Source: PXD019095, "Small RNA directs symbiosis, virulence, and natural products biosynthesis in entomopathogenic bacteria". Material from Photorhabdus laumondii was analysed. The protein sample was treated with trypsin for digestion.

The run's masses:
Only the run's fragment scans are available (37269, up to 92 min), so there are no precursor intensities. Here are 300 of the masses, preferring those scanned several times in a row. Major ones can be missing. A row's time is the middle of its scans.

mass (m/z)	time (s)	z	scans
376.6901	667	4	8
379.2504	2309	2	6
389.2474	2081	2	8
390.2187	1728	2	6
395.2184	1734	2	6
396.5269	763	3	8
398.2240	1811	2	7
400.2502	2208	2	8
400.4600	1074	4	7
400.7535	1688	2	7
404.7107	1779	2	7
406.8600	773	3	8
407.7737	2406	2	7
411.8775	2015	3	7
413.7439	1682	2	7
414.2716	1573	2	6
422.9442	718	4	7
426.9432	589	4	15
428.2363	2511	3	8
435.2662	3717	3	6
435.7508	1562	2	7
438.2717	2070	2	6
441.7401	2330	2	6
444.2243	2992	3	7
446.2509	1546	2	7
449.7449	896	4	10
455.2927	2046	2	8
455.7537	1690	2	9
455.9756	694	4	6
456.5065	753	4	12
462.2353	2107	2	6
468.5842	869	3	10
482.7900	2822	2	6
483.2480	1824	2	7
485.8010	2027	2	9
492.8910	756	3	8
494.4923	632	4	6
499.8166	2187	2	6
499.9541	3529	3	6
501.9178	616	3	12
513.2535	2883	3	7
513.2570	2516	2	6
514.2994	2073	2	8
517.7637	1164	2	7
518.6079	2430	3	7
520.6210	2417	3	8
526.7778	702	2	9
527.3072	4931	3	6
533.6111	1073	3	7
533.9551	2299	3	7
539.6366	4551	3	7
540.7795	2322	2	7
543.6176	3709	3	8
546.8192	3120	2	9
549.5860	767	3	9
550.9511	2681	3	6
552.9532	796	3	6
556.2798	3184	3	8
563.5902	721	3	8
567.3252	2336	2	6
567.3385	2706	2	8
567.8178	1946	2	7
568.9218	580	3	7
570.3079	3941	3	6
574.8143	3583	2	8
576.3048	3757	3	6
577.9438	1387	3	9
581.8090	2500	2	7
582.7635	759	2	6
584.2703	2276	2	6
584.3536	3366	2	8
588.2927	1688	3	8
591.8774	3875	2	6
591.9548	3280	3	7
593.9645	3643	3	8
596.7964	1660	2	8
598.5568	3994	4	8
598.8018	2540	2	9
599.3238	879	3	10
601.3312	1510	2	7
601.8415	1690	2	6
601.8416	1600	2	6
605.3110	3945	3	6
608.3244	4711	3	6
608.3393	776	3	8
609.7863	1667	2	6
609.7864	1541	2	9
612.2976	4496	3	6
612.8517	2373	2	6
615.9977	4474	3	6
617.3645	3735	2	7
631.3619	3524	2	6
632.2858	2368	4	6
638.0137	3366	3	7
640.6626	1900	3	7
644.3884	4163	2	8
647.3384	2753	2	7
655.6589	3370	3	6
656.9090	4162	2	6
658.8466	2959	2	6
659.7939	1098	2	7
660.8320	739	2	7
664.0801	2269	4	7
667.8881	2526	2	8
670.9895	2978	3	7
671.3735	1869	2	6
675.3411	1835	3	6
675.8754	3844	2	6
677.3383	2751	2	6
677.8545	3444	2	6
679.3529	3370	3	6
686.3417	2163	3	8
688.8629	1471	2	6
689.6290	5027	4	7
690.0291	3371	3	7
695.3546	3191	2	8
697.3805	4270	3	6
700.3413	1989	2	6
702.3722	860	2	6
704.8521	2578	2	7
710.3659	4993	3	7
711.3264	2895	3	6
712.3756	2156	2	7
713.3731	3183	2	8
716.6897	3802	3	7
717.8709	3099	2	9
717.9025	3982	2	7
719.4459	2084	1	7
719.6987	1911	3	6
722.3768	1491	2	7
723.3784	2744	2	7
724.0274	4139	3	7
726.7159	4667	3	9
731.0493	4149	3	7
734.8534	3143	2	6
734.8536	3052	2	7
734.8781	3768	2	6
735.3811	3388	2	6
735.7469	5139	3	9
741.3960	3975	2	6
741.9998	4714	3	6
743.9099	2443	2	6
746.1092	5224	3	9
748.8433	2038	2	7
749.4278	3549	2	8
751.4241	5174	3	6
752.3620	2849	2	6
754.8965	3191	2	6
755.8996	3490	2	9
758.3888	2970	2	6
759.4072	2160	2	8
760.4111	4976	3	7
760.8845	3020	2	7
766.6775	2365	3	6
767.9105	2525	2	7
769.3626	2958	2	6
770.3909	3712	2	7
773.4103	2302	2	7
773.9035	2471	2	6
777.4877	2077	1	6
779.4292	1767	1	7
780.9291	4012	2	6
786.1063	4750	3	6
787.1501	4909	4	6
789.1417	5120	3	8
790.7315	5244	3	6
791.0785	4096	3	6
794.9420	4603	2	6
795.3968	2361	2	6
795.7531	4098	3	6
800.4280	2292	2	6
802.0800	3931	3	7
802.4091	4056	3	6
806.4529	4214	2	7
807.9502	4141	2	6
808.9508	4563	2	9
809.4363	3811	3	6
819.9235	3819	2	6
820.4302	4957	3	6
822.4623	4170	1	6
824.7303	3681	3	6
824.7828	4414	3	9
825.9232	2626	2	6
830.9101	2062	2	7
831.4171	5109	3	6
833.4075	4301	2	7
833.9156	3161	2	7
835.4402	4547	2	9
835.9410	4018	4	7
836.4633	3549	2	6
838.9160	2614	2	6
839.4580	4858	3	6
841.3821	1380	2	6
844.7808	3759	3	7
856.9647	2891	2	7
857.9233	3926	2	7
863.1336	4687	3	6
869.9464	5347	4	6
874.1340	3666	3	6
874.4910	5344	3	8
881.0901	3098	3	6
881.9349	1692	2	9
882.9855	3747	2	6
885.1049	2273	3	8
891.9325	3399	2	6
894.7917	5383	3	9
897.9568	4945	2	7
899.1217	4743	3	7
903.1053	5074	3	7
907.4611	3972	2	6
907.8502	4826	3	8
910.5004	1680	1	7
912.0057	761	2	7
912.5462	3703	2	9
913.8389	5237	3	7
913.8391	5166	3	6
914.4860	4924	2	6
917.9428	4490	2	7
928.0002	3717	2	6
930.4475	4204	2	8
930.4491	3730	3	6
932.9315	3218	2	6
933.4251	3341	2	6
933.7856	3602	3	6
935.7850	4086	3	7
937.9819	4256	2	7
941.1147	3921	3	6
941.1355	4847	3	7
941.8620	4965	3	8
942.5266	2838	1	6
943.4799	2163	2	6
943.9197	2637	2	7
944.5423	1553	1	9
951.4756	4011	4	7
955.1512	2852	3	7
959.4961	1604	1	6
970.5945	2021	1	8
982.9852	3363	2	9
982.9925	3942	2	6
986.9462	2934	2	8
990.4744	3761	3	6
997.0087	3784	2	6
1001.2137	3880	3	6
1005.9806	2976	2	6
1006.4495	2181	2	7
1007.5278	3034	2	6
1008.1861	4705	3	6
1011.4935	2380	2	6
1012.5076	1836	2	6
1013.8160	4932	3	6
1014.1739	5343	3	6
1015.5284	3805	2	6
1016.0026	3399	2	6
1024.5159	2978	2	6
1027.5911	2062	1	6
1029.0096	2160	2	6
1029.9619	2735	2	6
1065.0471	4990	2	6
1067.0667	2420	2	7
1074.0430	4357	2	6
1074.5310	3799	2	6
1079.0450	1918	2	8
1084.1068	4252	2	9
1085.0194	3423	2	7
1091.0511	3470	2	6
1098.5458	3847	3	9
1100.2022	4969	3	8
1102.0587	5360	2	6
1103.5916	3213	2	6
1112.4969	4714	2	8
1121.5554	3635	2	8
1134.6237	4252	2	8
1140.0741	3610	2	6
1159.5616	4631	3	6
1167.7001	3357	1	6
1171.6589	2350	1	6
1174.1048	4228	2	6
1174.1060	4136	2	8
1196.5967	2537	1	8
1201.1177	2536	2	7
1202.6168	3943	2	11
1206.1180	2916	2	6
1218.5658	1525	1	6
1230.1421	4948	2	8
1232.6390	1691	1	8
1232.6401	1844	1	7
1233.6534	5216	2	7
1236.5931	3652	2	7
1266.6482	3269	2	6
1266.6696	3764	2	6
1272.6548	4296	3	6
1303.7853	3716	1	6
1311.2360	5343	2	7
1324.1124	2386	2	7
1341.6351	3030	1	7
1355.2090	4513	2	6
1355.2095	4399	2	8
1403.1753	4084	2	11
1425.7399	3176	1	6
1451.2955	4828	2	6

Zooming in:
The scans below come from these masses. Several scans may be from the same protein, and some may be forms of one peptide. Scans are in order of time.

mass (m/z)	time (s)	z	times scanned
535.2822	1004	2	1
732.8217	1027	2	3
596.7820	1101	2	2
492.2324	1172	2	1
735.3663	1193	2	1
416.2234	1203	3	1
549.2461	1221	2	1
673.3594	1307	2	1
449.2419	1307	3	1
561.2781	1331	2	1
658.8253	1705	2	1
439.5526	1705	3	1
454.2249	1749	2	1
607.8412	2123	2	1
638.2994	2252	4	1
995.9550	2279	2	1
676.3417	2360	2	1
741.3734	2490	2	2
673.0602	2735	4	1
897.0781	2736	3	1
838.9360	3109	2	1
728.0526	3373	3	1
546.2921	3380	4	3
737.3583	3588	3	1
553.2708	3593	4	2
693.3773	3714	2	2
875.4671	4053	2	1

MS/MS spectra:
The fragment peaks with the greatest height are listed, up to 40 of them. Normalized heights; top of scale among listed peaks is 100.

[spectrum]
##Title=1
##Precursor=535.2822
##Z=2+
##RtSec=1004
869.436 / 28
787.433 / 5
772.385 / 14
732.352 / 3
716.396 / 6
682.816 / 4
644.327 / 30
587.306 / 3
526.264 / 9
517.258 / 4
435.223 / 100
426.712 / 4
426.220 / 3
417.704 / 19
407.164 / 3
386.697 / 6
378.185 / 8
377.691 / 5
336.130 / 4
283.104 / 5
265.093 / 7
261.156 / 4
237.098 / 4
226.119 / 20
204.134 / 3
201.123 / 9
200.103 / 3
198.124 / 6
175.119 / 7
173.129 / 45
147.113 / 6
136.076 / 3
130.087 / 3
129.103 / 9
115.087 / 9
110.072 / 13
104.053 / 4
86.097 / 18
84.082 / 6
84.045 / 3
Call: SLPQGGHAFR
Estimated probability: 99%
Competing matches: nothing close
From: Phage tail protein C-terminal domain-containing protein (GPY51_05985, A0A6L9JL28)
Peak identities:
mz,ion
435.223,y8(2+)
173.129,a2
644.327,y6
869.436,y8
226.119,PQ internal
86.097,imm. L/I
772.385,y7
110.072,imm. H
201.123,b2
378.185,y7-17(2+)
175.119,y1
198.124,PQ-28 internal
386.697,y7(2+)
426.712,y8-17(2+)
587.306,y5
84.045,imm. Q-17

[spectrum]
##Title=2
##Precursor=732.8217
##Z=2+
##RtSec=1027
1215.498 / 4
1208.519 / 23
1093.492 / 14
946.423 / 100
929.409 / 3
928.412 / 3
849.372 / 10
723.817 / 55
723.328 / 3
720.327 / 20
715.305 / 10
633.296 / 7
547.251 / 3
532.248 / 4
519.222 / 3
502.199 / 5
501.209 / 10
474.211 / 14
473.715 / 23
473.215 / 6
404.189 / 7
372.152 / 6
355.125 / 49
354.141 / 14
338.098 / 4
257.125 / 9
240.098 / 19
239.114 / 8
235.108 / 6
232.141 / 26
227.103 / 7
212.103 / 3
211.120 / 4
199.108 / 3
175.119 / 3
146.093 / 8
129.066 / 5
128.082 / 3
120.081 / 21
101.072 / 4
Call: QQDFPESTQGDGR
Estimated probability: 99%
Competing matches: nothing close
From: Alpha,alpha-phosphotrehalase (treC, A0A6L9JQR8)
Peak identities:
mz,ion
946.423,y9
723.817,prec-18(2+)
355.125,b3-17
232.141,y2
473.715,y9(2+)
1208.519,y11
120.081,imm. F
720.327,y7
240.098,b2-17
1093.492,y10
354.141,b3-18
474.211,y9(2+) 13C
501.209,b4-18
849.372,y8
257.125,b2
239.114,b2-18
633.296,y6
227.103,PE internal
404.189,y4
372.152,b3
502.199,b4-17
101.072,a1
532.248,y5
1215.498,b11-18
547.251,y10(2+)
519.222,b4
175.119,y1
928.412,y9-18
199.108,PE-28 internal

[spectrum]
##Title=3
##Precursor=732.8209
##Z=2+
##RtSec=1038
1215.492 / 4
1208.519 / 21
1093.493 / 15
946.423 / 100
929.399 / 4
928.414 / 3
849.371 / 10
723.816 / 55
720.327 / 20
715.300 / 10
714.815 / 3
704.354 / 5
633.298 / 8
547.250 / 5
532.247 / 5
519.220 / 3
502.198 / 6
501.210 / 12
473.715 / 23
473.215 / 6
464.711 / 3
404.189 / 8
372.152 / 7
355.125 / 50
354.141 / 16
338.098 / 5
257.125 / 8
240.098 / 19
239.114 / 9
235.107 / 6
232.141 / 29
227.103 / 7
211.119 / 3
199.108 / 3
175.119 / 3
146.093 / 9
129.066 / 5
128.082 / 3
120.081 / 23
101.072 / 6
The same precursor as scan 2 and at about the same time. Recurring here: scan 2's y6, y7, y8, y9, y9(2+), y10, y10(2+) and y11.
Call: QQDFPESTQGDGR
Estimated probability: 99%
Competing matches: nothing close
From: Alpha,alpha-phosphotrehalase (treC, A0A6L9JQR8)
Peak identities:
mz,ion
946.423,y9
723.816,prec-18(2+)
355.125,b3-17
232.141,y2
473.715,y9(2+)
120.081,imm. F
1208.519,y11
720.327,y7
240.098,b2-17
354.141,b3-18
1093.493,y10
501.210,b4-18
849.371,y8
239.114,b2-18
633.298,y6
257.125,b2
404.189,y4
372.152,b3
227.103,PE internal
101.072,a1
502.198,b4-17
547.250,y10(2+)
532.247,y5
1215.492,b11-18
929.399,y9-17
928.414,y9-18
464.711,y9-18(2+)
199.108,PE-28 internal
519.220,b4
175.119,y1

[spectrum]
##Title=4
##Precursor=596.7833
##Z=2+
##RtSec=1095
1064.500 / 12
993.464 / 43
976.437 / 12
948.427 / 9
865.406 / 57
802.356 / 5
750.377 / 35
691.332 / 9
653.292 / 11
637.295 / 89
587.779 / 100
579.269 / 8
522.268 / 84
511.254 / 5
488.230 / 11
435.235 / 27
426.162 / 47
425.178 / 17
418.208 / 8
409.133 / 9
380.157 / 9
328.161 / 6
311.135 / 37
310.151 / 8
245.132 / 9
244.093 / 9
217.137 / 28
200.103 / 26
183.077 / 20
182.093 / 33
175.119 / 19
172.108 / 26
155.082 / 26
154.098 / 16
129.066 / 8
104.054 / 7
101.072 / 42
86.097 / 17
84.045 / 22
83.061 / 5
Call: QAQDIDSPYR
Estimated probability: 99%
Competing matches: nothing close
From: Alpha,alpha-phosphotrehalase (treC, A0A6L9JQR8)
Peak identities:
mz,ion
587.779,prec-18(2+)
637.295,y5
522.268,y4
865.406,y7
426.162,b4-17
993.464,y8
101.072,a1
311.135,b3-17
750.377,y6
182.093,b2-18
435.235,y3
200.103,b2
172.108,a2
84.045,imm. Q-17
183.077,b2-17
175.119,y1
425.178,b4-18
86.097,imm. L/I
976.437,y8-17
1064.500,y9
488.230,y8-18(2+)
653.292,b6-18
244.093,QD internal
310.151,b3-18
418.208,y3-17
328.161,b3

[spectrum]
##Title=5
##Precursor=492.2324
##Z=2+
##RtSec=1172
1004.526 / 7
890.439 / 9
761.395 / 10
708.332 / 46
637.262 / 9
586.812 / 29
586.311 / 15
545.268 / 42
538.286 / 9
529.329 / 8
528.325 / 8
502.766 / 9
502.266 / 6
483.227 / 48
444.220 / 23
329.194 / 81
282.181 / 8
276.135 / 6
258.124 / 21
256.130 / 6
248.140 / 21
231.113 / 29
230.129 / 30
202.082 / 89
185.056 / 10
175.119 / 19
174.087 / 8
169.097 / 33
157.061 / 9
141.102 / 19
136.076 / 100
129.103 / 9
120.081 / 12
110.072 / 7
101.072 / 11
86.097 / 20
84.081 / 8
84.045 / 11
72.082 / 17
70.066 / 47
Call: QFYTDGPR
Estimated probability: 99%
Competing matches: nothing close
From: Alpha,alpha-phosphotrehalase (treC, A0A6L9JQR8)
Peak identities:
mz,ion
136.076,imm. Y
329.194,y3
483.227,prec-18(2+)
70.066,imm. P
708.332,y6
545.268,y5
444.220,y4
248.140,a2
258.124,b2-18
175.119,y1
120.081,imm. F
101.072,a1
84.045,imm. Q-17
637.262,b5-18
276.135,b2

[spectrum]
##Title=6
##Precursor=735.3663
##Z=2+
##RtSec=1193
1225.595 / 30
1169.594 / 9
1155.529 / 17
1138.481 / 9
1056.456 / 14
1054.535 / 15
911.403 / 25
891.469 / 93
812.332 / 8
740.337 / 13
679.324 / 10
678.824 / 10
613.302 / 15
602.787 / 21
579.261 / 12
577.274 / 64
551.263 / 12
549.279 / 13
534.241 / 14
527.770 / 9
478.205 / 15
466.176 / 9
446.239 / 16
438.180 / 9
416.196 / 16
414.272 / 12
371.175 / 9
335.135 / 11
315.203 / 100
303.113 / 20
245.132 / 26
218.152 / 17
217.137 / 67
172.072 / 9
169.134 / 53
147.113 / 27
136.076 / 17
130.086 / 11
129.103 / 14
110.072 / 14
Call: LMGNYPENHVPAK
Estimated probability: 99%
Competing matches: nothing close
From: Alpha,alpha-phosphotrehalase (treC, A0A6L9JQR8)
Peak identities:
mz,ion
315.203,y3
891.469,y8
217.137,a2
577.274,PENHV internal
1225.595,y11
147.113,y1
245.132,b2
303.113,MGN internal
136.076,imm. Y
218.152,y2
1155.529,b10
446.239,y8(2+)
416.196,b4
613.302,y11(2+)
478.205,PENH internal
1054.535,y9
129.103,y1-18
110.072,imm. H
1056.456,b9
551.263,a5
579.261,b5
414.272,y4
335.135,GNY internal
130.086,y1-17
679.324,y12(2+) 13C
678.824,y12(2+)
172.072,GN internal
527.770,y9(2+)
466.176,MGNY internal

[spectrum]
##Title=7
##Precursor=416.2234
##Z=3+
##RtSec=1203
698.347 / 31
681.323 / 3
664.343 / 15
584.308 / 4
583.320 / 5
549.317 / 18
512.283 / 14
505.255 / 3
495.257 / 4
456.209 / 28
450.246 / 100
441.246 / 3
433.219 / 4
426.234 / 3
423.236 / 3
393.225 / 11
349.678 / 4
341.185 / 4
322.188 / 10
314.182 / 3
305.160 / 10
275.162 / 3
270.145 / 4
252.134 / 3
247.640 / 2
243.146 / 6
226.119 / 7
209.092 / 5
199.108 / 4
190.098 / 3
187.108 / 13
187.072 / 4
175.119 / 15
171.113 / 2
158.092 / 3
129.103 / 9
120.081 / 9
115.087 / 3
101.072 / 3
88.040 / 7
Call: NKPTAADVGAFR
Estimated probability: 99%
Competing matches: nothing close
From: Phage tail protein C-terminal domain-containing protein (GPY51_05985, A0A6L9JL28)
Peak identities:
mz,ion
450.246,y4
698.347,b7
456.209,PTAAD internal
549.317,y5
175.119,y1
664.343,y6
512.283,b5
393.225,y3
322.188,y2
305.160,y2-17
120.081,imm. F
88.040,imm. D
226.119,b2-17
243.146,b2
583.320,b6
187.072,AD internal
349.678,b7(2+)
341.185,PTAA internal
495.257,b5-17
433.219,y4-17
199.108,PT internal
270.145,PTA internal
158.092,y1-17
275.162,y5(2+)
252.134,PTA-18 internal
441.246,b4
423.236,b4-18
681.323,b7-17
247.640,b5-18(2+)
171.113,PT-28 internal

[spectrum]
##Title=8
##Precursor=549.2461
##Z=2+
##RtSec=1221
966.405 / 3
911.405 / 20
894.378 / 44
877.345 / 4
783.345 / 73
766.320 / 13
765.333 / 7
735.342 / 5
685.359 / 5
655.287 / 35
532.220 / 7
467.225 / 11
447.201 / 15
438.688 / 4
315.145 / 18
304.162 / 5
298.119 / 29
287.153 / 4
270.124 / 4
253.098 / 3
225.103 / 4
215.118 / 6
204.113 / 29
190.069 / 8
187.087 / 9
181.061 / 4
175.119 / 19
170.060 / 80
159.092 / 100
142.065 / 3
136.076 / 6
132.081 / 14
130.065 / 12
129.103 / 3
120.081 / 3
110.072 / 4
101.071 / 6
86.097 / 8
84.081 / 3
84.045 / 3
Call: WQQGMYER
Estimated probability: 99%
Competing matches: nothing close
From: Alpha,alpha-phosphotrehalase (treC, A0A6L9JQR8)
Peak identities:
mz,ion
159.092,imm. W
783.345,y6
894.378,y7-17
655.287,y5
298.119,b2-17
911.405,y7
175.119,y1
315.145,b2
447.201,y7-18(2+)
766.320,y6-17
467.225,y3
765.333,y6-18
101.071,imm. Q
136.076,imm. Y
304.162,y2
287.153,a2
84.045,imm. E-18

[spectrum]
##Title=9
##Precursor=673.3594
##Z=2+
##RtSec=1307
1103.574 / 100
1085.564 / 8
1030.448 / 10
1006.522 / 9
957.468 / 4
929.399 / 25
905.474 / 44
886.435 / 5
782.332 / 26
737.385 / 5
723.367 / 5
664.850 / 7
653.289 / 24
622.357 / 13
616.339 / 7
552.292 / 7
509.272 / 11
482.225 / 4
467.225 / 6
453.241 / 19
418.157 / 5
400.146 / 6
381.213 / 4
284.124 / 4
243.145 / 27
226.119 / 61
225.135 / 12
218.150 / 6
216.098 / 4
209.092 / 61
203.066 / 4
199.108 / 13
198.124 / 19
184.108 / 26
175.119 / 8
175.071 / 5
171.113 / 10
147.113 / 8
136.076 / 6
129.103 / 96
Call: NKPTPADIGAYAK
Estimated probability: 99%
Competing matches: nothing close
From: Phage tail protein C-terminal domain-containing protein (GPY51_05985, A0A6L9JL28)
Peak identities:
mz,ion
1103.574,y11
129.103,y1-18
226.119,b2-17
905.474,y9
243.145,b2
453.241,y9(2+)
622.357,y6
199.108,PT internal
225.135,b2-18
509.272,y5
171.113,IG internal
1006.522,y10
147.113,y1
1085.564,y11-18
552.292,y11(2+)
664.850,prec-17(2+)
616.339,y12(2+)
136.076,imm. Y
218.150,y2
737.385,y7
284.124,PAD internal
482.225,PTPAD internal
381.213,y3
Probable second peptide in the scan: DSNTFEGEYER (2+), giving y1 175.119, b2 203.066, b4 418.157, y3 467.225, y5 653.289, y6 782.332, y7 929.399, y8 1030.448

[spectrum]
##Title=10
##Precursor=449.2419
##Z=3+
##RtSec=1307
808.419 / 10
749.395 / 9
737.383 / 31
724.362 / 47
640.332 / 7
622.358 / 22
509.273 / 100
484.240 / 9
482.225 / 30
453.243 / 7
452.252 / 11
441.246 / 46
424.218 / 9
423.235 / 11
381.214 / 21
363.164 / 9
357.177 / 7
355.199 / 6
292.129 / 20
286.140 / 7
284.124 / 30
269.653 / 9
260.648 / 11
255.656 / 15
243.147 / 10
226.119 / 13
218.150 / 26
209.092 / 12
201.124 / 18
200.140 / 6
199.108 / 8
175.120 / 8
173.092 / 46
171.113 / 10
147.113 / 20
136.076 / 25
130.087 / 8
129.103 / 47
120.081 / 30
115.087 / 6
The same neutral mass as scan 9, in a different charge state and at about the same time. Recurring here: that scan's b2, y1, y2, y3, y5, y6, y7 and y9(2+).
Call: NKPTPADIGAYAK
Estimated probability: 99%
Competing matches: nothing close
From: Phage tail protein C-terminal domain-containing protein (GPY51_05985, A0A6L9JL28)
Peak identities:
mz,ion
509.273,y5
724.362,b7
129.103,y1-18
441.246,b4
737.383,y7
482.225,PTPAD internal
284.124,PAD internal
218.150,y2
136.076,imm. Y
622.358,y6
381.214,y3
147.113,y1
292.129,GAY internal
201.124,y2-17
226.119,b2-17
452.252,y4
423.235,b4-18
260.648,b5-18(2+)
243.147,b2
808.419,y8
171.113,IG internal
424.218,b4-17
363.164,GAYA internal
269.653,b5(2+)
199.108,PT internal
130.087,y1-17
357.177,ADIG internal
286.140,DIG internal
453.243,y9(2+)
200.140,y2-18

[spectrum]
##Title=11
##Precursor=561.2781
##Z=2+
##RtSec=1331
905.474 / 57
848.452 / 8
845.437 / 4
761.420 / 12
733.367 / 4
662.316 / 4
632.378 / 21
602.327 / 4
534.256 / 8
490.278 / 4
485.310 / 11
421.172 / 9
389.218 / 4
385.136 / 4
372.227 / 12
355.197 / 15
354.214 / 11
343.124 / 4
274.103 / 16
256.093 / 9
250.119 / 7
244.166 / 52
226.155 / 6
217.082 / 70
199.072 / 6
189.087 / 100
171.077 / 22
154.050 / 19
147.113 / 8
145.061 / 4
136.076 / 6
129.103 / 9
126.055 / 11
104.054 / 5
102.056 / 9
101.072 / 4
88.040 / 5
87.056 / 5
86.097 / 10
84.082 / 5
Call: SEGSEFIQPK
Estimated probability: 99%
Competing matches: nothing close
From: Phage tail protein C-terminal domain-containing protein (GPY51_05985, A0A6L9JL28)
Peak identities:
mz,ion
189.087,a2
217.082,b2
905.474,y8
244.166,y2
632.378,y5
274.103,b3
355.197,y3-17
761.420,y6
372.227,y3
354.214,y3-18
485.310,y4
86.097,imm. L/I
256.093,b3-18
102.056,imm. E
421.172,GSEF internal
129.103,y1-18
848.452,y7
147.113,y1
226.155,y2-18
199.072,b2-18
84.082,imm. K-17
101.072,imm. Q
343.124,b4-18
145.061,GS internal
389.218,FIQ internal

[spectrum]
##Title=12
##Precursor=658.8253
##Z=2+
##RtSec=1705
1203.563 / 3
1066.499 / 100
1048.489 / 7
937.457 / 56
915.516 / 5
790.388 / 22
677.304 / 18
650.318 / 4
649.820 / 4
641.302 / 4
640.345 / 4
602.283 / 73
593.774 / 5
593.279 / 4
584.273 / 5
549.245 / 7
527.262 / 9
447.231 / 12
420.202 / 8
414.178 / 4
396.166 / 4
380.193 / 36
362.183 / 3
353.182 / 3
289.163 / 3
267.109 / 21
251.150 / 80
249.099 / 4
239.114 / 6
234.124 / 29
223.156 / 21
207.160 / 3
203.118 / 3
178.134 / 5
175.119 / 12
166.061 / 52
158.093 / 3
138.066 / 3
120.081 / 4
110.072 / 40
Call: IHEFLQEMNR
Estimated probability: 99%
Competing matches: nothing close
From: Alpha,alpha-phosphotrehalase (treC, A0A6L9JQR8)
Peak identities:
mz,ion
1066.499,y8
251.150,b2
602.283,y9(2+)
937.457,y7
110.072,imm. H
380.193,b3
790.388,y6
267.109,HE internal
223.156,a2
677.304,y5
175.119,y1
527.262,b4
420.202,y3
549.245,y4
1048.489,y8-18
239.114,HE-28 internal
593.774,y9-17(2+)
249.099,HE-18 internal
650.318,prec-17(2+)
120.081,imm. F
414.178,HEF internal
649.820,prec-18(2+)
396.166,HEF-18 internal
640.345,b5
593.279,y9-18(2+)
362.183,b3-18
289.163,y2
158.093,y1-17
1203.563,y9

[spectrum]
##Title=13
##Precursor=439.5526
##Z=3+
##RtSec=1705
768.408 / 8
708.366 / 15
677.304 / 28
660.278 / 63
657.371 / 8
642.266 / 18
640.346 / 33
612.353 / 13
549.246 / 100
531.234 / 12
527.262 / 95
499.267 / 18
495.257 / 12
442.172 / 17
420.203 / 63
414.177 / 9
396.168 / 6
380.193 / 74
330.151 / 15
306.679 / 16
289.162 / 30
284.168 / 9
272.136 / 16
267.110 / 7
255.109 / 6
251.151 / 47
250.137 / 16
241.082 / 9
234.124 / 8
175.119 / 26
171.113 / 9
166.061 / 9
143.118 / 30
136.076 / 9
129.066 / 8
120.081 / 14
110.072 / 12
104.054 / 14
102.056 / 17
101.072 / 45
Same neutral mass as scan 12, in a different charge state and at about the same time. Shared peaks include scan 12's b3, b4, b5, y1, y2, y3, y4 and y5.
Call: IHEFLQEMNR
Estimated probability: 99%
Competing matches: nothing close
From: Alpha,alpha-phosphotrehalase (treC, A0A6L9JQR8)
Peak identities:
mz,ion
549.246,y4
527.262,b4
380.193,b3
660.278,y5-17
420.203,y3
251.151,b2
101.072,imm. Q
640.346,b5
289.162,y2
677.304,y5
175.119,y1
499.267,a4
102.056,imm. E
272.136,y2-17
330.151,y5-18(2+)
120.081,imm. F
104.054,imm. M
612.353,a5
110.072,imm. H
531.234,y4-18
414.177,HEF internal
768.408,b6
267.110,HE internal
396.168,HEF-18 internal

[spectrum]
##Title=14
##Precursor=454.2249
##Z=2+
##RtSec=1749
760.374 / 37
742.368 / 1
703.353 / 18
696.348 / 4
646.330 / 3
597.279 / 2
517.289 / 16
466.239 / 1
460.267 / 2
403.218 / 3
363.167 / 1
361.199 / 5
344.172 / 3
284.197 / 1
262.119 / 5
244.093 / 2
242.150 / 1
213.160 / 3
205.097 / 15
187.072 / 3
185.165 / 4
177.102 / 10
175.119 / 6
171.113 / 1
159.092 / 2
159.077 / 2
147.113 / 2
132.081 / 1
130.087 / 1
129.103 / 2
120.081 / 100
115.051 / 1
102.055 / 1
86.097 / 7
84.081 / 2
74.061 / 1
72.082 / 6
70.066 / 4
Call: FGGEGVWR
Estimated probability: 99%
Competing matches: nothing close
From: Alpha,alpha-phosphotrehalase (treC, A0A6L9JQR8)
Peak identities:
mz,ion
120.081,imm. F
760.374,y7
703.353,y6
517.289,y4
205.097,b2
177.102,a2
175.119,y1
72.082,imm. V
262.119,b3
361.199,y2
646.330,y5
344.172,y2-17
187.072,GE internal
244.093,GGE internal
460.267,y3
159.077,GE-28 internal
159.092,imm. W
102.055,imm. E
742.368,y7-18
115.051,GG internal

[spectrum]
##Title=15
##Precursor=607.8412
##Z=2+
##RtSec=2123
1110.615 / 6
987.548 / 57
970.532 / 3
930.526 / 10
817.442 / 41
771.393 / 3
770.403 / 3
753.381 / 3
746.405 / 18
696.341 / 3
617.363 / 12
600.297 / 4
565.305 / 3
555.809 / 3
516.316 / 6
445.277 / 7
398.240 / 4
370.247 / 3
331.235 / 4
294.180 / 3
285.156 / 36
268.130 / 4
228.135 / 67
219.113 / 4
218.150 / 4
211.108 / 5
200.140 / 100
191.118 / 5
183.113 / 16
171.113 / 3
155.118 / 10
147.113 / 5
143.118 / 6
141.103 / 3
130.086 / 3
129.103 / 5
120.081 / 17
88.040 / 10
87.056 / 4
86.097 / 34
Call: NLGLAETANLAK
Estimated probability: 99%
Competing matches: nothing close
From: Phage tail protein C-terminal domain-containing protein (GPY51_05985, A0A6L9JL28)
Peak identities:
mz,ion
200.140,a2
228.135,b2
987.548,y10
817.442,y8
285.156,b3
86.097,imm. L/I
746.405,y7
617.363,y6
930.526,y9
445.277,y4
516.316,y5
143.118,LG-28 internal
147.113,y1
129.103,y1-18
211.108,b2-17
268.130,b3-17
398.240,b4
218.150,y2
331.235,y3
87.056,a1
171.113,LG internal
770.403,b8
771.393,b8 13C
130.086,y1-17
370.247,a4
753.381,b8-17

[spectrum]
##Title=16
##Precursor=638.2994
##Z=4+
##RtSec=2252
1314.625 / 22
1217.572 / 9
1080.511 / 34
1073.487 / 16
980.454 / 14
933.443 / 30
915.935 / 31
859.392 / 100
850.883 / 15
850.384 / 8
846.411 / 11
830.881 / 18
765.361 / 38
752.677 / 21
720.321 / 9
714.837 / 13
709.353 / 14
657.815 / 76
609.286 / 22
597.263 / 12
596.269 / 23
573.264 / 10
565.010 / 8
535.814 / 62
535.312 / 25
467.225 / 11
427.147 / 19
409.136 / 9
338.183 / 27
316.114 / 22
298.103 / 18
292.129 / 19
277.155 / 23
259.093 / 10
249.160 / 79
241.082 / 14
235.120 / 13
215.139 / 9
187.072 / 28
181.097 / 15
Call: IYQGEELGMTNPHFSHIEEYR
Estimated probability: 99%
Competing matches: nothing close
From: Alpha,alpha-phosphotrehalase (treC, A0A6L9JQR8)
Peak identities:
mz,ion
859.392,y14(2+)
249.160,a2
657.815,y10(2+)
765.361,y12(2+)
1080.511,y8
915.935,y15(2+)
933.443,y7
187.072,GE internal
338.183,y2
277.155,b2
596.269,y4
609.286,y9(2+)
1314.625,y10
316.114,GEE internal
292.129,YQ internal
830.881,y13(2+)
298.103,GEE-18 internal
1073.487,y18(2+)
850.883,y14-17(2+)
980.454,y16(2+)
241.082,EE-18 internal
709.353,y5
235.120,PH internal
714.837,y11(2+)
597.263,y4 13C
467.225,y3
846.411,y6
573.264,y14(3+)
259.093,EE internal
1217.572,y9
720.321,b6
850.384,y14-18(2+)

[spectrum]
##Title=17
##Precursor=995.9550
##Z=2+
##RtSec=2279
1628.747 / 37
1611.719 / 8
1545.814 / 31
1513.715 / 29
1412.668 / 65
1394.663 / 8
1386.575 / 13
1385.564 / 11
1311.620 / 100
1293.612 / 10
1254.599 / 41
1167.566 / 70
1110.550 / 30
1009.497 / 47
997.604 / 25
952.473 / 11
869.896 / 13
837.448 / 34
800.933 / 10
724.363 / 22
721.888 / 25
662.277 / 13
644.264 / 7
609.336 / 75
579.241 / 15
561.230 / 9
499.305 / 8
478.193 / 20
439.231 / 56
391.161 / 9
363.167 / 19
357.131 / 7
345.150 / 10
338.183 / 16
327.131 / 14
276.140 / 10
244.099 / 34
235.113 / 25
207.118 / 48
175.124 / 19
Call: SFQDTTGSGTGDLN(+0.98)GITYR
Estimated probability: 99%
Competing matches: nothing close
From: Alpha,alpha-phosphotrehalase (treC, A0A6L9JQR8)
Peak identities:
mz,ion
1311.620,y13
609.336,y5
1167.566,y11
1412.668,y14
439.231,y3
1009.497,y9
1254.599,y12
1628.747,y16
837.448,y7
1110.550,y10
1513.715,y15
724.363,y6
478.193,b4
363.167,b3
338.183,y2
579.241,b5
662.277,b6-18
869.896,y17-18(2+)
952.473,y8
1293.612,y13-18
561.230,b5-18
391.161,FQD internal
1394.663,y14-18
1611.719,y16-17

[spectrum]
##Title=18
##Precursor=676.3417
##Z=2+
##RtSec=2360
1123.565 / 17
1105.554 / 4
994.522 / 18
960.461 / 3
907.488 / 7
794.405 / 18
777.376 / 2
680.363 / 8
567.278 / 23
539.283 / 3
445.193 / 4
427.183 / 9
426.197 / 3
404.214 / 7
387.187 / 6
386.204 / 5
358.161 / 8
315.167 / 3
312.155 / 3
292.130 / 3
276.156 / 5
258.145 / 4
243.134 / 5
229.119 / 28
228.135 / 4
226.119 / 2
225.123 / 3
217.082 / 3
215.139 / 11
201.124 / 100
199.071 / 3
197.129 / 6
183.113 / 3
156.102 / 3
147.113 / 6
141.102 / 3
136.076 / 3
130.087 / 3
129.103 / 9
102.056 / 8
Call: DIESLNIYQEK
Estimated probability: 99%
Competing matches: nothing close
From: Alpha,alpha-phosphotrehalase (treC, A0A6L9JQR8)
Peak identities:
mz,ion
201.124,a2
229.119,b2
567.278,y4
994.522,y8
794.405,y6
1123.565,y9
215.139,IE-28 internal
129.103,y1-18
427.183,b4-18
358.161,b3
680.363,y5
102.056,imm. E
907.488,y7
404.214,y3
147.113,y1
387.187,y3-17
276.156,y2
386.204,y3-18
243.134,IE internal
258.145,y2-18
228.135,LN internal
1105.554,y9-18
445.193,b4
315.167,SLN internal
225.123,IE-18 internal
199.071,ES-18 internal
292.130,YQ internal
130.087,y1-17
217.082,ES internal
136.076,imm. Y
777.376,y6-17

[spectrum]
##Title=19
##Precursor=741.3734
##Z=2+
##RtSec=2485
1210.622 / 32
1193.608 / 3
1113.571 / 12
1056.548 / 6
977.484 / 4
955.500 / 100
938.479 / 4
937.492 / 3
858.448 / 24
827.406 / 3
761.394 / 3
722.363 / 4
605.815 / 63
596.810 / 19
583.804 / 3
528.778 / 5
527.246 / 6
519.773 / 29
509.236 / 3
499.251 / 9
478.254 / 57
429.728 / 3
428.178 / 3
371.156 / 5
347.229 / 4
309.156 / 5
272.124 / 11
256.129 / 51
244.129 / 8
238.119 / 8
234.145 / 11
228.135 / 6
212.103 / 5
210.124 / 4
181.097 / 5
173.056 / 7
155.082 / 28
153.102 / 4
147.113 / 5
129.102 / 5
Call: DGVPGTPPNNWLSK
Estimated probability: 99%
Competing matches: nothing close
From: Alpha,alpha-phosphotrehalase (treC, A0A6L9JQR8)
Peak identities:
mz,ion
955.500,y8
605.815,y11(2+)
478.254,y8(2+)
256.129,PGT internal
1210.622,y11
519.773,y9-18(2+)
155.082,PG internal
858.448,y7
596.810,y11-18(2+)
1113.571,y10
234.145,y2
272.124,b3
499.251,a6
244.129,a3
238.119,PGT-18 internal
173.056,b2
1056.548,y9
527.246,b6
528.778,y9(2+)
212.103,PN internal
147.113,y1
129.102,y1-18
309.156,PPN internal
938.479,y8-17
722.363,PPNNWL internal
347.229,y3
429.728,y7(2+)
761.394,y6
509.236,b6-18
937.492,y8-18

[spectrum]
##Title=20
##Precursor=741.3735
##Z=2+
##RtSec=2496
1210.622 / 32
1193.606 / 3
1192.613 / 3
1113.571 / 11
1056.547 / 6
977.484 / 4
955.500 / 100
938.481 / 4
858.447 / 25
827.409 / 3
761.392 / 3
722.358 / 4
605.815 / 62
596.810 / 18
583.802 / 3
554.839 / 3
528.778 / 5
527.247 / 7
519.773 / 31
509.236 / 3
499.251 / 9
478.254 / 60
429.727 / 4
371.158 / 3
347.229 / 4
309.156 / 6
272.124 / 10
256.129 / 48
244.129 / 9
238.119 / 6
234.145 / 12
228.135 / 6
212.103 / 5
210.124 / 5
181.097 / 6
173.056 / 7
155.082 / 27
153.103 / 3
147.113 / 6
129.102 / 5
Same precursor as scan 19 and at about the same time. The peaks in common include that scan's y7(2+), y8, y8(2+), y9, y9(2+), y10, y11 and y11(2+).
Call: DGVPGTPPNNWLSK
Estimated probability: 99%
Competing matches: nothing close
From: Alpha,alpha-phosphotrehalase (treC, A0A6L9JQR8)
Peak identities:
mz,ion
955.500,y8
605.815,y11(2+)
478.254,y8(2+)
256.129,PGT internal
1210.622,y11
519.773,y9-18(2+)
155.082,PG internal
858.447,y7
596.810,y11-18(2+)
234.145,y2
1113.571,y10
272.124,b3
499.251,a6
244.129,a3
173.056,b2
527.247,b6
1056.547,y9
238.119,PGT-18 internal
147.113,y1
309.156,PPN internal
528.778,y9(2+)
212.103,PN internal
129.102,y1-18
722.358,PPNNWL internal
938.481,y8-17
347.229,y3
429.727,y7(2+)
1193.606,y11-17
509.236,b6-18
761.392,y6
1192.613,y11-18

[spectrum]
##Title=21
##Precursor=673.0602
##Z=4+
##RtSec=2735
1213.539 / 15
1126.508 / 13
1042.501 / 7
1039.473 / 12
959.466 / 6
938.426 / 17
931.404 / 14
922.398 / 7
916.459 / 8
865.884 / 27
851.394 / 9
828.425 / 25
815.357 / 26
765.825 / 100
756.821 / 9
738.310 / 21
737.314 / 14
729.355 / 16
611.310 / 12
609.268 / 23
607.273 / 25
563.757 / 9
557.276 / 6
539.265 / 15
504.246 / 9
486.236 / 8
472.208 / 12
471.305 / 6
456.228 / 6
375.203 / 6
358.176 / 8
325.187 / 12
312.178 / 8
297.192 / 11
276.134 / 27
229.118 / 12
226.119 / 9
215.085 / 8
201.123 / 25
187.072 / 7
Call: EVFQPAGVMTVGEMSSTSLEHC(+57.02)HR
Estimated probability: 99%
Competing matches: nothing close
From: Alpha,alpha-phosphotrehalase (treC, A0A6L9JQR8)
Peak identities:
mz,ion
765.825,y13(2+)
865.884,y15(2+)
276.134,FQ internal
815.357,y14(2+)
828.425,b8
607.273,y10(2+)
201.123,a2
609.268,y4
738.310,y5
938.426,y7
729.355,b7
1213.539,y10
931.404,y16(2+)
737.314,y12(2+)
1126.508,y9
229.118,b2
472.208,y3
325.187,PAGV internal
1039.473,y8
504.246,b4
851.394,y6
563.757,y9(2+)
226.119,QP internal
756.821,y13-18(2+)
486.236,b4-18
358.176,b3-18
312.178,y2
922.398,y16-18(2+)
187.072,GE internal
1042.501,b10-18
375.203,VFQ internal
959.466,b9
557.276,PAGVMT internal
456.228,PAGVM internal

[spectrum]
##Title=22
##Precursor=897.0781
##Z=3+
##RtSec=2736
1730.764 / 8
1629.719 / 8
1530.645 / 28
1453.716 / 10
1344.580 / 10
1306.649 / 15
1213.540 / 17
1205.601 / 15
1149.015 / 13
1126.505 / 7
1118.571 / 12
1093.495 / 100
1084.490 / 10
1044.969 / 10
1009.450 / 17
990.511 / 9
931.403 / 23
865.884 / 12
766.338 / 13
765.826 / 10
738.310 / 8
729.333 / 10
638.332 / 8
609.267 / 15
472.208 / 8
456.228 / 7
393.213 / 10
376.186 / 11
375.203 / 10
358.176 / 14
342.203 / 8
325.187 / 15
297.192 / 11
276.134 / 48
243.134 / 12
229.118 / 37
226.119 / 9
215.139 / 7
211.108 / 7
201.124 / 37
The same neutral mass as scan 21, in a different charge state and at about the same time. The peaks in common include that scan's y3, y4, y5, y9, y10, y13(2+), y15(2+) and y16(2+).
Call: EVFQPAGVMTVGEMSSTSLEHC(+57.02)HR
Estimated probability: 99%
Competing matches: nothing close
From: Alpha,alpha-phosphotrehalase (treC, A0A6L9JQR8)
Peak identities:
mz,ion
1093.495,y20(2+)
276.134,FQ internal
229.118,b2
201.124,a2
1530.645,y13
931.403,y16(2+)
1009.450,y18(2+)
1213.540,y10
325.187,PAGV internal
609.267,y4
358.176,b3-18
766.338,y13(2+) 13C
1149.015,y21-17(2+)
243.134,LE internal
865.884,y15(2+)
376.186,b3
765.826,y13(2+)
1344.580,y11
375.203,VFQ internal
1084.490,y20-18(2+)
1044.969,y19(2+)
226.119,QP internal
738.310,y5
1629.719,y14
472.208,y3
1730.764,y15
456.228,PAGVM internal
211.108,b2-18
215.139,LE-28 internal
1126.505,y9

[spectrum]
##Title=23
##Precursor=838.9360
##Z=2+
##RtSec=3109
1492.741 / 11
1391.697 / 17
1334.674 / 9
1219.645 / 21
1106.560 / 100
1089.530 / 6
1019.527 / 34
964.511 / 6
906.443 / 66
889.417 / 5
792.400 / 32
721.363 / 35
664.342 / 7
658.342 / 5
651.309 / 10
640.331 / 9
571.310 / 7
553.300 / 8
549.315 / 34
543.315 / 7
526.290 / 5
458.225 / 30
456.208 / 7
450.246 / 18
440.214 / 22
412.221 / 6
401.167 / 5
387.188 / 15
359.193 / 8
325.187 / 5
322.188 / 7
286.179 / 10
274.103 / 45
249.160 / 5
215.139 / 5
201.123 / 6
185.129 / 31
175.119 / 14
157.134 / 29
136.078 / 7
Call: ALTGDISLNAGDVGAFR
Estimated probability: 99%
Competing matches: nothing close
From: Phage tail protein C-terminal domain-containing protein (GPY51_05985, A0A6L9JL28)
Peak identities:
mz,ion
1106.560,y11
906.443,y9
274.103,TGD internal
721.363,y7
1019.527,y10
549.315,y5
792.400,y8
185.129,b2
458.225,b5
157.134,a2
440.214,b5-18
1219.645,y12
450.246,y4
1391.697,y14
387.188,LTGD internal
175.119,y1
1492.741,y15
286.179,b3
1334.674,y13
640.331,b7-18
553.300,b6-18
571.310,b6
543.315,a6
664.342,y6
322.188,y2
201.123,IS internal
1089.530,y11-17
889.417,y9-17
325.187,b4-18
215.139,LT internal
658.342,b7

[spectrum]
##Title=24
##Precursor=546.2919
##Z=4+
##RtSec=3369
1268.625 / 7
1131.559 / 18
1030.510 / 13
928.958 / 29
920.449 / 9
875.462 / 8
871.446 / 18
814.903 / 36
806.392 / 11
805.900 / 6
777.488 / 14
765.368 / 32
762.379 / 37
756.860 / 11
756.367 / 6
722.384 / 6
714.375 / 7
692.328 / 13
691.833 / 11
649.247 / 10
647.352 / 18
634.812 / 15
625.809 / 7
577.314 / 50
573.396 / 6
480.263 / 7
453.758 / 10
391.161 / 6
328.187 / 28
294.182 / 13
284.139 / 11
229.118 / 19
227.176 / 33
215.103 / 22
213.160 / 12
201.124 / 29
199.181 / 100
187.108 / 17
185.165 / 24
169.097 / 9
Call: IIVDIVFNHTSTQHPWFK
Estimated probability: 99%
Competing matches: nothing close
From: Alpha,alpha-phosphotrehalase (treC, A0A6L9JQR8)
Peak identities:
mz,ion
199.181,a2
577.314,y4
814.903,y13(2+)
227.176,b2
765.368,y12(2+)
201.124,DI-28 internal
928.958,y15(2+)
328.187,IVD internal
185.165,IV-28 internal
215.103,VD internal
229.118,DI internal
1131.559,y9
871.446,y14(2+)
187.108,VD-28 internal
634.812,y10(2+)
1030.510,y8
692.328,y11(2+) 13C
294.182,y2
213.160,IV internal
756.860,y12-17(2+)
691.833,y11(2+)
806.392,y13-17(2+)
284.139,PW internal
920.449,y15-17(2+)
480.263,y3
1268.625,y10
714.375,y5
625.809,y10-18(2+)
805.900,y13-18(2+)
756.367,y12-18(2+)

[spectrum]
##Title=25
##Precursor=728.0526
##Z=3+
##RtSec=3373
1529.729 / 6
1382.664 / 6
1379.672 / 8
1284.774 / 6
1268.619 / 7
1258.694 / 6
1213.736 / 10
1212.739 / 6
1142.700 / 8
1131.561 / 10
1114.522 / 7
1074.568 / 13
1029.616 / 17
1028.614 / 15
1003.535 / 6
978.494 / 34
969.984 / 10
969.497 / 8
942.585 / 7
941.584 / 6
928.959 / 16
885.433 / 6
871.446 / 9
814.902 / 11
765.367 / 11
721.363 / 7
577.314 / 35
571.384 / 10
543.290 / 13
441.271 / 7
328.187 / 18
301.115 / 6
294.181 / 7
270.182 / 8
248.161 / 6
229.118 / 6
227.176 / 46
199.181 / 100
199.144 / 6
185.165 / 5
The same neutral mass as scan 24, in a different charge state and at about the same time. Shared peaks include scan 24's y2, y4, y9, y10, y12(2+), y13(2+), y14(2+) and y15(2+).
Call: IIVDIVFNHTSTQHPWFK
Estimated probability: 99%
Competing matches: nothing close
From: Alpha,alpha-phosphotrehalase (treC, A0A6L9JQR8)
Peak identities:
mz,ion
199.181,a2
227.176,b2
577.314,y4
978.494,y16(2+)
328.187,IVD internal
928.959,y15(2+)
814.902,y13(2+)
765.367,y12(2+)
1131.561,y9
969.984,y16-17(2+)
871.446,y14(2+)
294.181,y2
441.271,b4
1268.619,y10
1382.664,y11
1529.729,y12
229.118,DI internal

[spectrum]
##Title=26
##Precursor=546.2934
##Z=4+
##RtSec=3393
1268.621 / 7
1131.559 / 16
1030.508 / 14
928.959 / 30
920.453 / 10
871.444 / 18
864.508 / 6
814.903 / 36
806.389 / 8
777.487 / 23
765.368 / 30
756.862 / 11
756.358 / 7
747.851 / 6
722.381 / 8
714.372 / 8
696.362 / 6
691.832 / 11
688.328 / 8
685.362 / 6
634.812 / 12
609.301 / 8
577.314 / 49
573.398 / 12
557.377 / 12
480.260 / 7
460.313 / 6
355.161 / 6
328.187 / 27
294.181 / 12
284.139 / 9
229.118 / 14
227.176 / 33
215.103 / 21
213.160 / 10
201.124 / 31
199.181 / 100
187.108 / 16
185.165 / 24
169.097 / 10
Same precursor as scan 24 and at about the same time. The peaks in common include that scan's y9, y10, y10(2+), y11(2+), y12(2+), y13(2+), y14(2+) and y15(2+).
Call: IIVDIVFNHTSTQHPWFK
Estimated probability: 99%
Competing matches: nothing close
From: Alpha,alpha-phosphotrehalase (treC, A0A6L9JQR8)
Peak identities:
mz,ion
199.181,a2
577.314,y4
814.903,y13(2+)
227.176,b2
201.124,DI-28 internal
765.368,y12(2+)
928.959,y15(2+)
328.187,IVD internal
185.165,IV-28 internal
215.103,VD internal
871.444,y14(2+)
187.108,VD-28 internal
1131.559,y9
229.118,DI internal
1030.508,y8
634.812,y10(2+)
294.181,y2
756.862,y12-17(2+)
691.832,y11(2+)
920.453,y15-17(2+)
213.160,IV internal
284.139,PW internal
806.389,y13-17(2+)
714.372,y5
480.260,y3
1268.621,y10
756.358,y12-18(2+)

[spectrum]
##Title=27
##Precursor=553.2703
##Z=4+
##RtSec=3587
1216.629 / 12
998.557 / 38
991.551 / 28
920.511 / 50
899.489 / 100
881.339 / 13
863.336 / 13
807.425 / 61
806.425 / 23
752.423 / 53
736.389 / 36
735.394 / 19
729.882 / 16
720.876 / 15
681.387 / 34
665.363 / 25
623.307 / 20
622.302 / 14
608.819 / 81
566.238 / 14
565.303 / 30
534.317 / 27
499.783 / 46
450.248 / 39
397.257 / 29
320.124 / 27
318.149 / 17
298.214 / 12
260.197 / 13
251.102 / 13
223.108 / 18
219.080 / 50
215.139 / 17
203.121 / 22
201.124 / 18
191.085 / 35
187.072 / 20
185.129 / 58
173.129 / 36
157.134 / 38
Call: YSSLDGEELSMVFAFHHLK
Estimated probability: 99%
Competing matches: nothing close
From: Alpha,alpha-phosphotrehalase (treC, A0A6L9JQR8)
Peak identities:
mz,ion
899.489,y7
608.819,y10(2+)
752.423,y6
219.080,SM internal
499.783,y8(2+)
450.248,y7(2+)
998.557,y8
173.129,SL-28 internal
191.085,SM-28 internal
681.387,y5
565.303,y9(2+)
397.257,y3
320.124,b3-18
534.317,y4
665.363,y11(2+)
187.072,GE internal
735.394,y6-17
223.108,a2
201.124,SL internal
318.149,SMV internal
729.882,y12(2+)
720.876,y12-18(2+)
260.197,y2
251.102,b2
863.336,b8-18
1216.629,y10

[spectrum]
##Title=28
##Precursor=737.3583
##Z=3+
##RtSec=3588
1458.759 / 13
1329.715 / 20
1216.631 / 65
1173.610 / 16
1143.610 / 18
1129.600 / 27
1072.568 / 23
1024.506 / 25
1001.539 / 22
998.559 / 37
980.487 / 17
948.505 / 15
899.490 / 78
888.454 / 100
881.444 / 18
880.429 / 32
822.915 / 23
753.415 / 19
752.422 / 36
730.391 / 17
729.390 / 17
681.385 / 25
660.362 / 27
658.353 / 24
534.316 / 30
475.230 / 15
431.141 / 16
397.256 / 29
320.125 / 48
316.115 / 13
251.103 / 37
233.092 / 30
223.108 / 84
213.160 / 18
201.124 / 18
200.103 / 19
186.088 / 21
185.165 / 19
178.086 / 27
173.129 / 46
Same neutral mass as scan 27, in a different charge state and at about the same time. Recurring here: that scan's b2, y3, y4, y5, y6, y7, y8 and y10.
Call: YSSLDGEELSMVFAFHHLK
Estimated probability: 99%
Competing matches: nothing close
From: Alpha,alpha-phosphotrehalase (treC, A0A6L9JQR8)
Peak identities:
mz,ion
223.108,a2
899.490,y7
1216.631,y10
320.125,b3-18
173.129,SL-28 internal
251.103,b2
998.559,y8
752.422,y6
880.429,y15(2+)
534.316,y4
233.092,b2-18
397.256,y3
1129.600,y9
681.385,y5
822.915,y14(2+)
1329.715,y11
753.415,y6 13C
201.124,SL internal
980.487,y17(2+)
431.141,DGEE internal
316.115,GEE internal
1458.759,y12

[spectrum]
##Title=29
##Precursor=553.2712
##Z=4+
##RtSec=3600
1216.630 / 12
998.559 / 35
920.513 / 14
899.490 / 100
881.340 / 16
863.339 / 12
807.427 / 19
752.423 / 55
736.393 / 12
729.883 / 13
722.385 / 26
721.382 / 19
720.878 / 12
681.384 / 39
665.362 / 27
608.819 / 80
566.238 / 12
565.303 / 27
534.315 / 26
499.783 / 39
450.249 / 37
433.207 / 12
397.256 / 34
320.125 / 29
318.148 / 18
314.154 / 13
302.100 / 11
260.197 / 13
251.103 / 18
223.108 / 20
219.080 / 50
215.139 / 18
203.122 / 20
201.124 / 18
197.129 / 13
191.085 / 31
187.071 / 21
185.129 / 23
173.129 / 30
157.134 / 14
The same neutral mass as scan 28, at another charge and at about the same time. Shared peaks include that scan's b2, y3, y4, y5, y6, y7, y8 and y10.
Call: YSSLDGEELSMVFAFHHLK
Estimated probability: 99%
Competing matches: nothing close
From: Alpha,alpha-phosphotrehalase (treC, A0A6L9JQR8)
Peak identities:
mz,ion
899.490,y7
608.819,y10(2+)
752.423,y6
219.080,SM internal
499.783,y8(2+)
681.384,y5
450.249,y7(2+)
998.559,y8
397.256,y3
191.085,SM-28 internal
173.129,SL-28 internal
320.125,b3-18
565.303,y9(2+)
665.362,y11(2+)
534.315,y4
187.071,GE internal
223.108,a2
721.382,y12-18(2+) 13C
318.148,SMV internal
201.124,SL internal
251.103,b2
260.197,y2
729.883,y12(2+)
863.339,b8-18
720.878,y12-18(2+)
1216.630,y10
433.207,b4-18
302.100,DGE internal

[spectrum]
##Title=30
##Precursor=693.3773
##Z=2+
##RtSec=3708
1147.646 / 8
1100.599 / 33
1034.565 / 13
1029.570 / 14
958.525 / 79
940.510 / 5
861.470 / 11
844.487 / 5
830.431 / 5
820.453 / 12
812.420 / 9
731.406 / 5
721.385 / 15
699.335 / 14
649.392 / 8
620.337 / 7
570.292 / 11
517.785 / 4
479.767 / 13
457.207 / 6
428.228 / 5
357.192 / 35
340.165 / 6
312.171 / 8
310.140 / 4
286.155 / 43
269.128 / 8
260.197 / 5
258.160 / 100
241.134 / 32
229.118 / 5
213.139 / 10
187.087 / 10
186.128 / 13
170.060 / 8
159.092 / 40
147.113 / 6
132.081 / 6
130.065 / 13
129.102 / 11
Call: WVAAPPDFIELK
Estimated probability: 99%
Competing matches: nothing close
From: Alpha,alpha-phosphotrehalase (treC, A0A6L9JQR8)
Peak identities:
mz,ion
258.160,a2
958.525,y8
286.155,b2
159.092,imm. W
357.192,b3
1100.599,y10
699.335,PPDFIE internal
1029.570,y9
479.767,y8(2+)
129.102,y1-18
570.292,PPDFI internal
861.470,y7
649.392,y5
457.207,PPDF internal
147.113,y1
260.197,y2
428.228,b4
940.510,y8-18
310.140,PPD internal

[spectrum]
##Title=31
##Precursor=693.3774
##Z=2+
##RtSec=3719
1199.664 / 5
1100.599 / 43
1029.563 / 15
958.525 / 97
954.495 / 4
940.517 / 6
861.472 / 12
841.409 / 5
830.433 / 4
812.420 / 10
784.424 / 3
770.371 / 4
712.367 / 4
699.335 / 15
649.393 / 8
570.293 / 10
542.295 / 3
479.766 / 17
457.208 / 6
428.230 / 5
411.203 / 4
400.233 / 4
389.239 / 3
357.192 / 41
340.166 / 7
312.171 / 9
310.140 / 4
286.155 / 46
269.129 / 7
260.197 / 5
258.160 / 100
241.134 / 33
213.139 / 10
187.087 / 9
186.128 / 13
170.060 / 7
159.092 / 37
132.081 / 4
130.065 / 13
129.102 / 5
The same precursor as scan 30 and at about the same time. The peaks in common include that scan's b4, y2, y5, y7, y8, y8(2+), y9 and y10.
Call: WVAAPPDFIELK
Estimated probability: 99%
Competing matches: nothing close
From: Alpha,alpha-phosphotrehalase (treC, A0A6L9JQR8)
Peak identities:
mz,ion
258.160,a2
958.525,y8
286.155,b2
1100.599,y10
357.192,b3
159.092,imm. W
479.766,y8(2+)
1029.563,y9
699.335,PPDFIE internal
861.472,y7
570.293,PPDFI internal
649.393,y5
940.517,y8-18
457.208,PPDF internal
428.230,b4
260.197,y2
129.102,y1-18
1199.664,y11
400.233,a4
310.140,PPD internal
542.295,y10-17(2+)
389.239,y3

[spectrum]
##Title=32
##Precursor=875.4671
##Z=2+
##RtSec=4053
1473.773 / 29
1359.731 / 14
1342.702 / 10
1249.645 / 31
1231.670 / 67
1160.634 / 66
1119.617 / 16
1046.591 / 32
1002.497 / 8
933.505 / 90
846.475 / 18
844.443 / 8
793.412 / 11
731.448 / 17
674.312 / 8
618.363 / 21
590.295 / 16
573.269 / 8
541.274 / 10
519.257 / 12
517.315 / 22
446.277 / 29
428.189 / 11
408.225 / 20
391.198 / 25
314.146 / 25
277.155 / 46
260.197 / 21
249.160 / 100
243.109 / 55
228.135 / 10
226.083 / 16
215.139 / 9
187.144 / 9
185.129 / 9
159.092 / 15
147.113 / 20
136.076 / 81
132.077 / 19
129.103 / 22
Call: YINQANISDLTAWIK
Estimated probability: 99%
Competing matches: nothing close
From: Phage tail protein C-terminal domain-containing protein (GPY51_05985, A0A6L9JL28)
Peak identities:
mz,ion
249.160,a2
933.505,y8
136.076,imm. Y
1231.670,y11
1160.634,y10
243.109,NQ internal
277.155,b2
1046.591,y9
1473.773,y13
446.277,y3
314.146,NQA internal
391.198,b3
129.103,y1-18
517.315,y4
618.363,y5
260.197,y2
147.113,y1
846.475,y7
731.448,y6
590.295,b5
159.092,imm. W
1359.731,y12
519.257,b4
428.189,NQAN internal
228.135,IN internal
1342.702,y12-17
187.144,LT-28 internal
215.139,LT internal
573.269,b5-17

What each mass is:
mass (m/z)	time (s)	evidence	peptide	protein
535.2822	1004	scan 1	SLPQGGHAFR	Phage tail protein C-terminal domain-containing protein (A0A6L9JL28)
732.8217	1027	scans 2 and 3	QQDFPESTQGDGR	treC
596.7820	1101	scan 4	QAQDIDSPYR	treC
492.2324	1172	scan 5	QFYTDGPR	treC
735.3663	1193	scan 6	LMGNYPENHVPAK	treC
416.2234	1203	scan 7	NKPTAADVGAFR	Phage tail protein C-terminal domain-containing protein (A0A6L9JL28)
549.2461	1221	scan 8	WQQGMYER	treC
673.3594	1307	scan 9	NKPTPADIGAYAK	Phage tail protein C-terminal domain-containing protein (A0A6L9JL28)
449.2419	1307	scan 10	NKPTPADIGAYAK	Phage tail protein C-terminal domain-containing protein (A0A6L9JL28)
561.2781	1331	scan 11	SEGSEFIQPK	Phage tail protein C-terminal domain-containing protein (A0A6L9JL28)
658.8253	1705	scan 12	IHEFLQEMNR	treC
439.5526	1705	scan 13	IHEFLQEMNR	treC
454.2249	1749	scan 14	FGGEGVWR	treC
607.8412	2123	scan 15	NLGLAETANLAK	Phage tail protein C-terminal domain-containing protein (A0A6L9JL28)
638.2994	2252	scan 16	IYQGEELGMTNPHFSHIEEYR	treC
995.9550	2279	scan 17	SFQDTTGSGTGDLN(+0.98)GITYR	treC
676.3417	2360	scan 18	DIESLNIYQEK	treC
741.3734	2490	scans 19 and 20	DGVPGTPPNNWLSK	treC
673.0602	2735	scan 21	EVFQPAGVMTVGEMSSTSLEHC(+57.02)HR	treC
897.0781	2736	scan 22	EVFQPAGVMTVGEMSSTSLEHC(+57.02)HR	treC
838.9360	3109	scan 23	ALTGDISLNAGDVGAFR	Phage tail protein C-terminal domain-containing protein (A0A6L9JL28)
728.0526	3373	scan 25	IIVDIVFNHTSTQHPWFK	treC
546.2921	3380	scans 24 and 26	IIVDIVFNHTSTQHPWFK	treC
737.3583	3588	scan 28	YSSLDGEELSMVFAFHHLK	treC
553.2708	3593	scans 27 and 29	YSSLDGEELSMVFAFHHLK	treC
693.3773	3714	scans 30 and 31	WVAAPPDFIELK	treC
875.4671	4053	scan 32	YINQANISDLTAWIK	Phage tail protein C-terminal domain-containing protein (A0A6L9JL28)

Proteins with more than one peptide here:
- Scans 1, 7, 9, 10, 11, 15, 23 and 32: 7 peptides of Phage tail protein C-terminal domain-containing protein (GPY51_05985, A0A6L9JL28). These scans cover residues 154-165, 178-194, 275-286 and 367-414 of its 617 residues.
- Scans 2, 3, 4, 5, 6, 8, 12, 13, 14, 16, 17, 18, 19, 20, 21, 22, 24, 25, 26, 27, 28, 29, 30 and 31: 15 peptides of Alpha,alpha-phosphotrehalase (treC, A0A6L9JQR8). These scans cover residues 20-38, 97-124, 131-144, 208-281, 290-301, 307-314, 333-340, 360-391 and 526-538 of its 553 residues.